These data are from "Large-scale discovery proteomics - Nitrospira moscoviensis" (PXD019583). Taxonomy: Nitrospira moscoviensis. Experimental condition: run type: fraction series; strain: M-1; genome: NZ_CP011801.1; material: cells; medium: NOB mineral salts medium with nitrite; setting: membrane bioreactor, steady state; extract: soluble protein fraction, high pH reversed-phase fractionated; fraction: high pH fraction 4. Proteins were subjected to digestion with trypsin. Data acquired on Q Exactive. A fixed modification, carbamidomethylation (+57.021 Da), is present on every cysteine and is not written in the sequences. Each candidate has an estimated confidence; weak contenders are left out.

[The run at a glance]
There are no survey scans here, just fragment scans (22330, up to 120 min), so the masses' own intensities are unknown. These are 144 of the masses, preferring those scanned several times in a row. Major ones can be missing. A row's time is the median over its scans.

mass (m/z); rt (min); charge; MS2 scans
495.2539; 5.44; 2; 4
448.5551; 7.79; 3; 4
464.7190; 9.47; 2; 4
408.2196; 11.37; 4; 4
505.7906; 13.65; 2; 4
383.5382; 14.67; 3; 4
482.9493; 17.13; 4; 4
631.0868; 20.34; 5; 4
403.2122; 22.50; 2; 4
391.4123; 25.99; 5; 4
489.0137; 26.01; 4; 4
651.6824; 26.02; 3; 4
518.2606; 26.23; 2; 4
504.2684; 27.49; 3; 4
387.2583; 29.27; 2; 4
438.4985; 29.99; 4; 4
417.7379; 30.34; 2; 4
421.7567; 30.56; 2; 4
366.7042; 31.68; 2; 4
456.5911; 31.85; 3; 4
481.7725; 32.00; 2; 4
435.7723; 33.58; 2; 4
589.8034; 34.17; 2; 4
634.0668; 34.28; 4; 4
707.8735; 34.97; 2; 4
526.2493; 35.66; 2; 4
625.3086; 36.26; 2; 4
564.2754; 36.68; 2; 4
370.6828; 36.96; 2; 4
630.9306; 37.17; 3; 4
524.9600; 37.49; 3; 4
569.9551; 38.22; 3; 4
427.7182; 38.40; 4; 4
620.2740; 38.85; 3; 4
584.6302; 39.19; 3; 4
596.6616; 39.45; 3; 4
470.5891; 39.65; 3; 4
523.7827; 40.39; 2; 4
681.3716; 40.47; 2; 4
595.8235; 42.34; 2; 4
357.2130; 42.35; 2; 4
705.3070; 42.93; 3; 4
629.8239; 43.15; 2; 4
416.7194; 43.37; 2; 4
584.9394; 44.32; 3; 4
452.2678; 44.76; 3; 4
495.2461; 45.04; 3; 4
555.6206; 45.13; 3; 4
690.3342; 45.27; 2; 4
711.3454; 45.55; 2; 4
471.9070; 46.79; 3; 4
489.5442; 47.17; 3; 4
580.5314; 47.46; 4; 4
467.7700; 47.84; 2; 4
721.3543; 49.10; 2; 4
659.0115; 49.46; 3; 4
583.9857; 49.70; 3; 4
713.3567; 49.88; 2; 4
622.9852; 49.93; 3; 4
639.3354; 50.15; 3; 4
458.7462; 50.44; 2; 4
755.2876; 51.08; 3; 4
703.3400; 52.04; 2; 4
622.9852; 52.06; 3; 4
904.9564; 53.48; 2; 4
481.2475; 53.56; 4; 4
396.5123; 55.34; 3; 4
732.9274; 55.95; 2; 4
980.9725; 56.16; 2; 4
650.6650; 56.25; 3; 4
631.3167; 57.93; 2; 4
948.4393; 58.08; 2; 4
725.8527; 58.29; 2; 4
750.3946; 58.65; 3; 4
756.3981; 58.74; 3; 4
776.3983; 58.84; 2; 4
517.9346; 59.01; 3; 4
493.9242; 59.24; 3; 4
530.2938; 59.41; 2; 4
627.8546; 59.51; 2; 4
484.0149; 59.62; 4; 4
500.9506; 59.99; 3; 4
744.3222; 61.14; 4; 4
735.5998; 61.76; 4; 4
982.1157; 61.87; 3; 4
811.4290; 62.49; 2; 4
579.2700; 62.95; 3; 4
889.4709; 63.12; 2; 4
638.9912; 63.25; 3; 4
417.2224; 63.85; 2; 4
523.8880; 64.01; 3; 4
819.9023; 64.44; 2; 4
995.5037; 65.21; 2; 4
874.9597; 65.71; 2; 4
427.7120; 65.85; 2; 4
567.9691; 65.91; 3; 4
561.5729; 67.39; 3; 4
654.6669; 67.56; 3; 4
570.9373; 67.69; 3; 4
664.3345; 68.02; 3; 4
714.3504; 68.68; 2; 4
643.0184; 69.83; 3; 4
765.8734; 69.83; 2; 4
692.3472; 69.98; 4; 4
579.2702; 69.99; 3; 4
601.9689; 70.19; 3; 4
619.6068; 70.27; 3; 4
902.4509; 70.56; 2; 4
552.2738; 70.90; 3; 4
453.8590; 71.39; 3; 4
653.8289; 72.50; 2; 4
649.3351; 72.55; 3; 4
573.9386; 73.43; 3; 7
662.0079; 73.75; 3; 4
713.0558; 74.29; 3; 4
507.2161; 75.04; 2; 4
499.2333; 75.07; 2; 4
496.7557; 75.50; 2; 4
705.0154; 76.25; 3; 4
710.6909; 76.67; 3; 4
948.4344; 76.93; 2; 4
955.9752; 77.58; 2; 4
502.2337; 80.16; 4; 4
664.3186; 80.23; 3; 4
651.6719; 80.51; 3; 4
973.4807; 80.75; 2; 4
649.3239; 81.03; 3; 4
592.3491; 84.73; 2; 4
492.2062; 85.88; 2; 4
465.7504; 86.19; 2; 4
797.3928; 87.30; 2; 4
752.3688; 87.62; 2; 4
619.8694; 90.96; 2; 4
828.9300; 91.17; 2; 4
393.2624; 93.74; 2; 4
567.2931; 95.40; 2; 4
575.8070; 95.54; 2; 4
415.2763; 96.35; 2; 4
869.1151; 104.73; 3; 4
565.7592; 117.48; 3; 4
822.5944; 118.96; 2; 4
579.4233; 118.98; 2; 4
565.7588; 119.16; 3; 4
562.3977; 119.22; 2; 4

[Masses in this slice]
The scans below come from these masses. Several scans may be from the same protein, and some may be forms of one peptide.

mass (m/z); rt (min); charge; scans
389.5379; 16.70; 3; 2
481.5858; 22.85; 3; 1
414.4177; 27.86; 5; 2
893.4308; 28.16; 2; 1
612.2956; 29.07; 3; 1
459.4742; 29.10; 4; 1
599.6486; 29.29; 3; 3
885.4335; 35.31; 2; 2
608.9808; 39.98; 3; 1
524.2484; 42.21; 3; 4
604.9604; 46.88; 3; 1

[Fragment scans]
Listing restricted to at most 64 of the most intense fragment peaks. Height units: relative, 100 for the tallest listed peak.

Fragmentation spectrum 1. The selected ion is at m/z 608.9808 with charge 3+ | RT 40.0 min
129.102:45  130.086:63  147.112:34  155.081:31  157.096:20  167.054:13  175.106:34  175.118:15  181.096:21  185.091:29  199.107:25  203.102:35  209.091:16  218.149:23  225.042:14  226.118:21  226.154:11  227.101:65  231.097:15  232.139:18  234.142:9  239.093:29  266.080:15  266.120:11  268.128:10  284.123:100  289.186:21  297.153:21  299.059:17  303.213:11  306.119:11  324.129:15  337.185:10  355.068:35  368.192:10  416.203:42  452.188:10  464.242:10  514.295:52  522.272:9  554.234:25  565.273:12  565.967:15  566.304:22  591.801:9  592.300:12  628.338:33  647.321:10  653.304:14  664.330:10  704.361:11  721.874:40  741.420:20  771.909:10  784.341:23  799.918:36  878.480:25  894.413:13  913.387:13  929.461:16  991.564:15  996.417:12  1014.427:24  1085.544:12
Shortlist:
1. [Formyl]-TPGVGEHQLHINPQAAK (80%)
2. T[Formyl]PGVGEHQLHINPQAAK (10%)
Protein: Putative Nitrite oxidoreductase, alpha subunit (NITMOv2_4538, A0A0K2GJY5)
Peak identities for the first candidate: 284.123 is b3, 227.101 is b2, 130.086 is y1-NH3, 514.295 is y5, 129.102 is y1-H2O, 721.874 is y13++, 799.918 is y15++, 147.112 is y1, 628.338 is y6, 155.081 is PG internal, 199.107 is a2, 878.480 is y8, 218.149 is y2, 566.304 is y16+++ iso1, 289.186 is y3, 297.153 is PQA internal, 226.118 is PQ internal, 741.420 is y7, 157.096 is GV internal, 209.091 is b2-H2O, 324.129 is GEH internal, 565.967 is y16+++, 991.564 is y9, 306.119 is GEH-H2O internal, 452.188 is GEHQ internal, 647.321 is b12-H2O++, 368.192 is PQAA internal

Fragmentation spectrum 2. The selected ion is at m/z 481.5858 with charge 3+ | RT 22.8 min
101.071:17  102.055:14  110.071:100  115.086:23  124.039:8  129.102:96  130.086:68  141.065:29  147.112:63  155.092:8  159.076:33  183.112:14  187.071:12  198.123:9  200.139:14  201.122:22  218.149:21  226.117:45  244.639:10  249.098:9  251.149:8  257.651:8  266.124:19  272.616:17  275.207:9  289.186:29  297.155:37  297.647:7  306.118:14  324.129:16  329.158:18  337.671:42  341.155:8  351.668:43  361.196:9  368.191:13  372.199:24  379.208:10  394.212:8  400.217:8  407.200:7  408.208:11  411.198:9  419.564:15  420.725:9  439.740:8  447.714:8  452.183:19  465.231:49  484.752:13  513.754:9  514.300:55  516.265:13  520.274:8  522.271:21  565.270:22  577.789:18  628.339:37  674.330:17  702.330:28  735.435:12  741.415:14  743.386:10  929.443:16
Shortlist:
1. GEHQLHINPQAAK (99%)
Protein: Putative Nitrite oxidoreductase, alpha subunit (NITMOv2_4538, A0A0K2GJY5)
Peak identities: 110.071 is imm H, 129.102 is y1-H2O, 130.086 is y1-NH3, 147.112 is y1, 514.300 is y5, 465.231 is b8++, 226.117 is PQ internal, 351.668 is b6++, 297.155 is PQA internal, 628.339 is y6, 159.076 is a2, 289.186 is y3, 702.330 is b6, 201.122 is y2-NH3, 565.270 is b5, 218.149 is y2, 452.183 is b4, 266.124 is HQ internal, 577.789 is b10++, 674.330 is a6, 101.071 is imm Q, 929.443 is b8, 324.129 is b3, 419.564 is y11+++, 306.118 is b3-H2O, 741.415 is y7, 200.139 is y2-H2O, 102.055 is imm E, 368.191 is PQAA internal, 516.265 is HQLH internal, 187.071 is b2, 408.208 is b7++, 379.208 is HQL internal, 513.754 is b9++, 198.123 is PQ-CO internal, 411.198 is NPQA internal, 257.651 is y5++, 400.217 is y4-NH3, 439.740 is y8++, 251.149 is LH internal

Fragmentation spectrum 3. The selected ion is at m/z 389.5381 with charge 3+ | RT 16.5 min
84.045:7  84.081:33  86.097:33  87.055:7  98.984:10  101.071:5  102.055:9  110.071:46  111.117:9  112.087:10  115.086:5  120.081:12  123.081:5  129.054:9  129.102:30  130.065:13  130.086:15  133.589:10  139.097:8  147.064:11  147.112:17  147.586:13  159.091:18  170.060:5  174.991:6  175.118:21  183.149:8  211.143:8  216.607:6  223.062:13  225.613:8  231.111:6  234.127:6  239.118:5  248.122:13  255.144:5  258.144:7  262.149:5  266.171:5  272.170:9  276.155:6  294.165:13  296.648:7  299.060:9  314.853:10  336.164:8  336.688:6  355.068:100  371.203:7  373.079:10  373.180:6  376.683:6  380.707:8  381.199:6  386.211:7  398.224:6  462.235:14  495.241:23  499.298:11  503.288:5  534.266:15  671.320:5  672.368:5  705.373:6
Shortlist:
1. RHSNPLWEK (99%)
Protein: Putative Nitrite oxidoreductase, alpha subunit (NITMOv2_4538, A0A0K2GJY5)
Peak identities: 110.071 is imm H, 84.081 is imm K-NH3, 86.097 is imm L/I, 129.102 is y1-H2O, 495.241 is b4, 159.091 is imm W, 147.112 is y1, 130.086 is y1-NH3, 462.235 is y3, 248.122 is b4++, 294.165 is b2, 147.586 is b2++, 112.087 is imm R-NH3, 102.055 is imm E, 296.648 is b5++, 84.045 is imm E-H2O, 258.144 is y2-H2O, 87.055 is imm N, 276.155 is y2, 381.199 is b3, 705.373 is b6, 336.688 is y5++, 672.368 is y5, 266.171 is a2, 239.118 is b4-H2O++

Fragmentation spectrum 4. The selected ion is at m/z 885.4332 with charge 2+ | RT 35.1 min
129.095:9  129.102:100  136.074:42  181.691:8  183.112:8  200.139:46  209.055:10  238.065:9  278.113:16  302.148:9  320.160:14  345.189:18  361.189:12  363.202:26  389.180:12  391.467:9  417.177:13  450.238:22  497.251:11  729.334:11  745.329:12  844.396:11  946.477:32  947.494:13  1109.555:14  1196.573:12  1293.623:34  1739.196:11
Shortlist:
1. AKYNPSYPYHVTMAK (99%)
Protein: Putative Nitrite oxidoreductase, alpha subunit (NITMOv2_4538, A0A0K2GJY5)
Peak identities: 129.102 is y1-H2O, 200.139 is b2, 136.074 is imm Y, 1293.623 is y11, 946.477 is y8, 363.202 is b3, 450.238 is y4, 345.189 is b3-H2O, 278.113 is YN internal, 1196.573 is y10, 745.329 is PSYPYH internal, 729.334 is PYHVTM internal, 497.251 is PYHV internal, 183.112 is b2-NH3

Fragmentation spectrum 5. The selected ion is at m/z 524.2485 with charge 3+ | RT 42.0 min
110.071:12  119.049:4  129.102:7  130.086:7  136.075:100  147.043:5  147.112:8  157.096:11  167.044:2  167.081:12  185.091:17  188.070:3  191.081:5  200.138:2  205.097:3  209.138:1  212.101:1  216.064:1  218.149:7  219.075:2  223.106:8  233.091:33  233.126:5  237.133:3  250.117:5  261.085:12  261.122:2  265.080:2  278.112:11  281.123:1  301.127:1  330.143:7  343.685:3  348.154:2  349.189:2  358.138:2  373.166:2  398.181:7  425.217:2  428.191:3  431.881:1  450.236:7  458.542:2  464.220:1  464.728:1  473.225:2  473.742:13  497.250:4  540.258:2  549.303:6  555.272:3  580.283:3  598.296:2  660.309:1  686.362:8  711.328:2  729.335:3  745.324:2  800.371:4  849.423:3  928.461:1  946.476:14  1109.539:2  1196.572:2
Relative to scan 4, the neutral mass is about 199.13 Da lighter. Recurring here: that scan's y4, y8 and y10.
Shortlist:
1. YNPSYPYHVTMAK (99%)
Protein: Putative Nitrite oxidoreductase, alpha subunit (NITMOv2_4538, A0A0K2GJY5)
Peak identities: 136.075 is imm Y, 185.091 is PS internal, 946.476 is y8, 473.742 is y8++, 110.071 is imm H, 261.085 is b2-NH3, 167.081 is PS-H2O internal, 157.096 is PS-CO internal, 278.112 is b2, 686.362 is y6, 147.112 is y1, 450.236 is y4, 129.102 is y1-H2O, 218.149 is y2, 330.143 is PSY-H2O internal, 398.181 is PYH internal, 130.086 is y1-NH3, 549.303 is y5, 250.117 is a2, 233.126 is YP-CO internal, 497.250 is PYHV internal, 849.423 is y7, 343.685 is y6++, 729.335 is PYHVTM internal, 237.133 is HV internal, 555.272 is y9++, 598.296 is PYHVT internal, 1196.572 is y10, 348.154 is PSY internal, 349.189 is y3, 261.122 is YP internal, 358.138 is b3-NH3, 425.217 is y7++, 1109.539 is y9, 200.138 is y2-H2O, 745.324 is PSYPYH internal, 301.127 is YH internal, 209.138 is HV-CO internal, 928.461 is y8-H2O, 431.881 is y11+++, 212.101 is NP internal

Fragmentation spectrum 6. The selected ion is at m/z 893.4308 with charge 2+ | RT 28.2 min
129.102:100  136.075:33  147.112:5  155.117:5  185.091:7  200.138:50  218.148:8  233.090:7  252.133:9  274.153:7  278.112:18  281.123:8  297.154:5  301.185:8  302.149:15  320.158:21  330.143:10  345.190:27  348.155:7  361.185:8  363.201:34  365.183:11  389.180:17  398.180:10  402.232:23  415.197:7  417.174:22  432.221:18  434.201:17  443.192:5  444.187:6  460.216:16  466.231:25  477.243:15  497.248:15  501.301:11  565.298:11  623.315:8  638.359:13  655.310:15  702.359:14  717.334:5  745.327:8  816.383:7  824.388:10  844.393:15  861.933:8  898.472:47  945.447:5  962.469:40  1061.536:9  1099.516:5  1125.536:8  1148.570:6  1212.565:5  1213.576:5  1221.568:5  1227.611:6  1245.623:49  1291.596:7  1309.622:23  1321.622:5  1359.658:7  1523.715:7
Relative to scan 4, this peptide measures about 16.00 Da heavier. Shared peaks include scan 4's b2 and b3. Moved by the same mass: scan 4's y4 to 466.231, y8 to 962.469, y10 to 1212.565, y11 to 1309.622.
Shortlist:
1. AKYNPSYPYHVTM[Oxidation]AK (99%)
Protein: Putative Nitrite oxidoreductase, alpha subunit (NITMOv2_4538, A0A0K2GJY5)
Peak identities: 129.102 is y1-H2O, 200.138 is b2, 1245.623 is y11-CH4SO, 898.472 is y8-CH4SO, 962.469 is y8, 363.201 is b3, 136.075 is imm Y, 345.190 is b3-H2O, 466.231 is y4, 1309.622 is y11, 402.232 is y4-CH4SO, 460.216 is b4-NH3, 477.243 is b4, 655.310 is y11++, 497.248 is PYHV internal, 702.359 is y6, 638.359 is y6-CH4SO, 501.301 is y5-CH4SO, 365.183 is y3, 565.298 is y5, 398.180 is PYH internal, 824.388 is b7, 1061.536 is y9-CH4SO, 623.315 is y11-CH4SO++, 1125.536 is y9, 301.185 is y3-CH4SO, 745.327 is PSYPYH internal, 218.148 is y2, 348.155 is y3-NH3, 1359.658 is y12-CH4SO, 1291.596 is y11-H2O, 1148.570 is y10-CH4SO, 945.447 is y8-NH3, 1213.576 is y10 iso1, 1221.568 is b10, 147.112 is y1, 1212.565 is y10

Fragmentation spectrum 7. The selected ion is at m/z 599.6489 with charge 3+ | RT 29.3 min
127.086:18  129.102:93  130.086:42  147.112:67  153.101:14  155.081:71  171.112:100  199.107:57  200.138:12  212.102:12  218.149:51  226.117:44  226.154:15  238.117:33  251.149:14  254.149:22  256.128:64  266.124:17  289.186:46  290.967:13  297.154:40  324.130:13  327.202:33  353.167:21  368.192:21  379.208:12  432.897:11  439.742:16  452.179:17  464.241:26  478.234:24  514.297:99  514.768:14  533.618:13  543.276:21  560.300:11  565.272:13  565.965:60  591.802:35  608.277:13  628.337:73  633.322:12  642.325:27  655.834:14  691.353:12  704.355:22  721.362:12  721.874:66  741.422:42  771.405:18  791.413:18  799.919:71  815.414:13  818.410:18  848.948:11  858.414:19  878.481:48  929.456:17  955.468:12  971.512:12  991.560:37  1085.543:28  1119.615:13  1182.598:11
Relative to scan 2, this peptide measures about 354.19 Da heavier. Recurring here: scan 2's y1, y2, y3, y5, y6, y7 and y8++. Shifted by that mass, divided by the ion's charge: that scan's b8++ to 642.325 (b12++ here).
Shortlist:
1. TPGVGEHQLHINPQAAK (99%)
Protein: Putative Nitrite oxidoreductase, alpha subunit (NITMOv2_4538, A0A0K2GJY5)
Peak identities: 171.112 is a2, 514.297 is y5, 129.102 is y1-H2O, 628.337 is y6, 155.081 is PG internal, 799.919 is y15++, 147.112 is y1, 721.874 is y13++, 256.128 is b3, 565.965 is y16+++, 199.107 is b2, 218.149 is y2, 878.481 is y8, 289.186 is y3, 226.117 is PQ internal, 741.422 is y7, 130.086 is y1-NH3, 297.154 is PQA internal, 991.560 is y9, 238.117 is b3-H2O, 642.325 is b12++, 254.149 is PGV internal, 368.192 is PQAA internal, 791.413 is y15-NH3++, 771.405 is y14++, 127.086 is PG-CO internal, 266.124 is HQ internal, 439.742 is y8++, 251.149 is LH internal, 1119.615 is y10, 324.130 is GEH internal, 533.618 is y15+++, 200.138 is y2-H2O, 633.322 is b12-H2O++, 212.102 is NP internal, 379.208 is HQL internal

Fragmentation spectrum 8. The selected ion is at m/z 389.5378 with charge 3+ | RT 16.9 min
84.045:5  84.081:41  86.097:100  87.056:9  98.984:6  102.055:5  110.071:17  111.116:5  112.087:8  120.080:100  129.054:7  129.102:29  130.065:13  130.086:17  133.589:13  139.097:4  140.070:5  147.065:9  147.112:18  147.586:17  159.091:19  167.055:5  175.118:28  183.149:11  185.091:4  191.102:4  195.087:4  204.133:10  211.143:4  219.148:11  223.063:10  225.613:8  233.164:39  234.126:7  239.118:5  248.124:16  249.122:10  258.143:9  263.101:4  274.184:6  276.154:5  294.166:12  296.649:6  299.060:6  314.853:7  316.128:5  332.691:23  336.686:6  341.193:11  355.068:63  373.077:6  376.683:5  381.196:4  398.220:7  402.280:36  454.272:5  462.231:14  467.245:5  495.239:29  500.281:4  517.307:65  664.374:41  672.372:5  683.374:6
Same precursor as scan 3 and at about the same time. The peaks in common include that scan's b4, b4++, b5++, y1, y2, y3, y5 and y5++.
Shortlist:
1. RHSNPLWEK (99%)
Protein: Putative Nitrite oxidoreductase, alpha subunit (NITMOv2_4538, A0A0K2GJY5)
Peak identities: 86.097 is imm L/I, 84.081 is imm K-NH3, 129.102 is y1-H2O, 495.239 is b4, 159.091 is imm W, 147.112 is y1, 147.586 is b2++, 110.071 is imm H, 130.086 is y1-NH3, 248.124 is b4++, 462.231 is y3, 130.065 is y2-NH3++, 294.166 is b2, 87.056 is imm N, 258.143 is y2-H2O, 112.087 is imm R-NH3, 336.686 is y5++, 296.649 is b5++, 672.372 is y5, 102.055 is imm E, 276.154 is y2, 84.045 is imm E-H2O, 467.245 is a4, 239.118 is b4-H2O++, 191.102 is b3++, 381.196 is b3

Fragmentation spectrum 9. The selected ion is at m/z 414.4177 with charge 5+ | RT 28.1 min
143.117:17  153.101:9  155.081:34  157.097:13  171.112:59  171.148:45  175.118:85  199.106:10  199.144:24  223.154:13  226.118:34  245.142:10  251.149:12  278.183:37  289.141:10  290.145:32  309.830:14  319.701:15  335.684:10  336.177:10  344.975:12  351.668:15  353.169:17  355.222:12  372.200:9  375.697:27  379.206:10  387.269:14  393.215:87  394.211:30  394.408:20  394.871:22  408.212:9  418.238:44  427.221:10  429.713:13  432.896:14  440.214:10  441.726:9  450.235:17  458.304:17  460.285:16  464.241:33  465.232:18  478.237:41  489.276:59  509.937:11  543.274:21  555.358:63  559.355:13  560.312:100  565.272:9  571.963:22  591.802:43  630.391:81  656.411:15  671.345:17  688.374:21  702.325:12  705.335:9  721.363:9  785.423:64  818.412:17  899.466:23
Compared with scan 7, the neutral mass is about 271.13 Da heavier. The peaks in common include that scan's b2. Shifted by that mass: that scan's y1 to 418.238 (y3 here), y2 to 489.276 (y4 here), y3 to 560.312 (y5 here), y5 to 785.423 (y7 here), y6 to 899.466 (y8 here).
Shortlist:
1. TPGVGEHQLHINPQAAKDR (99%)
Protein: Putative Nitrite oxidoreductase, alpha subunit (NITMOv2_4538, A0A0K2GJY5)
Peak identities: 560.312 is y5, 393.215 is y7++, 175.118 is y1, 785.423 is y7, 489.276 is y4, 171.112 is a2, 418.238 is y3, 226.118 is PQ internal, 155.081 is PG internal, 290.145 is y2, 394.211 is y18^5, 899.466 is y8, 571.963 is y15+++, 688.374 is y6, 394.408 is y18^5 iso1, 671.345 is y6-NH3, 450.235 is y8++, 157.097 is GV internal, 223.154 is LH-CO internal, 251.149 is LH internal, 509.937 is y13+++, 379.206 is HQL internal, 199.106 is b2, 336.177 is y6-NH3++, 335.684 is y6-H2O++, 245.142 is y4++, 440.214 is PGVGE internal, 441.726 is y8-NH3++

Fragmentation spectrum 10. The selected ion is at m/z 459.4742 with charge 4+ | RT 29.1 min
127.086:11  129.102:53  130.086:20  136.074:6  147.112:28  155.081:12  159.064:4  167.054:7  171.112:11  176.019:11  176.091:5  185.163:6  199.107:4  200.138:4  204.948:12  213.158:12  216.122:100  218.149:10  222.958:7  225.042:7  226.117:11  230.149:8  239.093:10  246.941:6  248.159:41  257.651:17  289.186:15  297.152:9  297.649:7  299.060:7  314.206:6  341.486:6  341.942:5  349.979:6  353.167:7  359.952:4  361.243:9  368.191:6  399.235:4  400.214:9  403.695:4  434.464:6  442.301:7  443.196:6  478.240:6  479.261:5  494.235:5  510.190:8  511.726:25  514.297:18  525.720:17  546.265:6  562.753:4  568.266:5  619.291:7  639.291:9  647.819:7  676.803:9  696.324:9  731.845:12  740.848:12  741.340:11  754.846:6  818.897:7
Shortlist: unassigned

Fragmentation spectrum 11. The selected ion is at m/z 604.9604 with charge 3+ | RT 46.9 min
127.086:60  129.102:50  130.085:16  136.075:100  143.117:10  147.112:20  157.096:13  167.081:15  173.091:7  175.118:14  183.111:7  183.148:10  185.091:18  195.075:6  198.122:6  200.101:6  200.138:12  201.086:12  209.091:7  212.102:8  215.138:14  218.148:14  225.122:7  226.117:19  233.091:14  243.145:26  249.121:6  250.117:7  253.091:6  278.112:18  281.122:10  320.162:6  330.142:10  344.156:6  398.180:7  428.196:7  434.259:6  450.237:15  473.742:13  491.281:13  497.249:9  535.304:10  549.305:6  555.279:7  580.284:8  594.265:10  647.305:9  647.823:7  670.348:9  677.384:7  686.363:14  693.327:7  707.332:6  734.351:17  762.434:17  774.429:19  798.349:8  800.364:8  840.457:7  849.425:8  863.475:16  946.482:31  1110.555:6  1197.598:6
Relative to scan 4, this peptide measures about 43.01 Da heavier. Recurring here: that scan's y4 and y8. Shifted by that mass: scan 4's b2 to 243.145.
Shortlist:
1. [Carbamyl]-AKYNPSYPYHVTMAK (85%)
Protein: Putative Nitrite oxidoreductase, alpha subunit (NITMOv2_4538, A0A0K2GJY5)
Peak identities: 136.075 is imm Y, 129.102 is y1-H2O, 946.482 is y8, 243.145 is b2, 147.112 is y1, 226.117 is b2-NH3, 130.085 is y1-NH3, 450.237 is y4, 218.148 is y2, 686.363 is y6, 473.742 is y8++, 200.138 is y2-H2O, 497.249 is PYHV internal, 849.425 is y7, 555.279 is y9++, 398.180 is PYH internal, 344.156 is b6-NH3++, 549.305 is y5

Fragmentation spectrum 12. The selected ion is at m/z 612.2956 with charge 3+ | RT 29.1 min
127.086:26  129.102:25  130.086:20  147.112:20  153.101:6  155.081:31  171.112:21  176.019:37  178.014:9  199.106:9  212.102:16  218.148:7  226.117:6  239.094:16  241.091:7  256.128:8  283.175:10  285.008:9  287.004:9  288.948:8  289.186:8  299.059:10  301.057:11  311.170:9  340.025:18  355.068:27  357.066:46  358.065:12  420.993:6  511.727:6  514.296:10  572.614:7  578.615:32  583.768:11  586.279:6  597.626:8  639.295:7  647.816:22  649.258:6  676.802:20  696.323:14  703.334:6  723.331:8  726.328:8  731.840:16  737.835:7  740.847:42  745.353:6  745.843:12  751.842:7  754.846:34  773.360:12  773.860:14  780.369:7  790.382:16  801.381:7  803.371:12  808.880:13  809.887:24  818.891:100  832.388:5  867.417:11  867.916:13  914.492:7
Relative to scan 7, the neutral mass is about 37.94 Da heavier. The peaks in common include that scan's b2, b3, y1, y2, y3 and y5. Moved by the same mass, divided by the ion's charge: scan 7's y13++ to 740.847, y14++ to 790.382, y15++ to 818.891, y16+++ to 578.615.
Shortlist:
1. TPGVGEHQLHINPQAAK + a calcium ion in place of two protons (+37.947 Da) (site open) (90%)
Protein: Putative Nitrite oxidoreductase, alpha subunit (NITMOv2_4538, A0A0K2GJY5)
Peak identities: 818.891 is y15++, 740.847 is y13++, 578.615 is y16+++, 129.102 is y1-H2O, 809.887 is y15-H2O++, 171.112 is a2, 147.112 is y1, 130.086 is y1-NH3, 790.382 is y14++, 731.840 is y13-H2O++, 773.860 is b14++, 867.916 is y16++ iso1, 867.417 is y16++, 514.296 is y5, 199.106 is b2, 311.170 is PGVG internal, 289.186 is y3, 256.128 is b3, 218.148 is y2, 703.334 is y12-H2O++

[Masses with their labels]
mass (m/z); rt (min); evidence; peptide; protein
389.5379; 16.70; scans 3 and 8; RHSNPLWEK; Putative Nitrite oxidoreductase, alpha subunit (A0A0K2GJY5)
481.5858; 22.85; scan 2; GEHQLHINPQAAK; Putative Nitrite oxidoreductase, alpha subunit (A0A0K2GJY5)
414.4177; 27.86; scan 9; TPGVGEHQLHINPQAAKDR; Putative Nitrite oxidoreductase, alpha subunit (A0A0K2GJY5)
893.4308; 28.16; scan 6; AKYNPSYPYHVTM[Oxidation]AK; Putative Nitrite oxidoreductase, alpha subunit (A0A0K2GJY5)
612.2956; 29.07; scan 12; TPGVGEHQLHINPQAAK with a calcium ion in place of two protons (+37.947 Da) (unlocalised); Putative Nitrite oxidoreductase, alpha subunit (A0A0K2GJY5)
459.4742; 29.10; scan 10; unknown; -
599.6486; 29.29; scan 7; TPGVGEHQLHINPQAAK; Putative Nitrite oxidoreductase, alpha subunit (A0A0K2GJY5)
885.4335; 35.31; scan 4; AKYNPSYPYHVTMAK; Putative Nitrite oxidoreductase, alpha subunit (A0A0K2GJY5)
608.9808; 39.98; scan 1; [Formyl]-TPGVGEHQLHINPQAAK (site uncertain); Putative Nitrite oxidoreductase, alpha subunit (A0A0K2GJY5)
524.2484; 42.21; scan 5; YNPSYPYHVTMAK; Putative Nitrite oxidoreductase, alpha subunit (A0A0K2GJY5)
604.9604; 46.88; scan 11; [Carbamyl]-AKYNPSYPYHVTMAK; Putative Nitrite oxidoreductase, alpha subunit (A0A0K2GJY5)

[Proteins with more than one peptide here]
- Scans 1, 2, 3, 4, 5, 6, 7, 8, 9, 11 and 12: 6 peptides of Putative Nitrite oxidoreductase, alpha subunit (NITMOv2_4538, A0A0K2GJY5). These scans cover residues 895-903, 945-963 and 1001-1015 of its 1145 residues.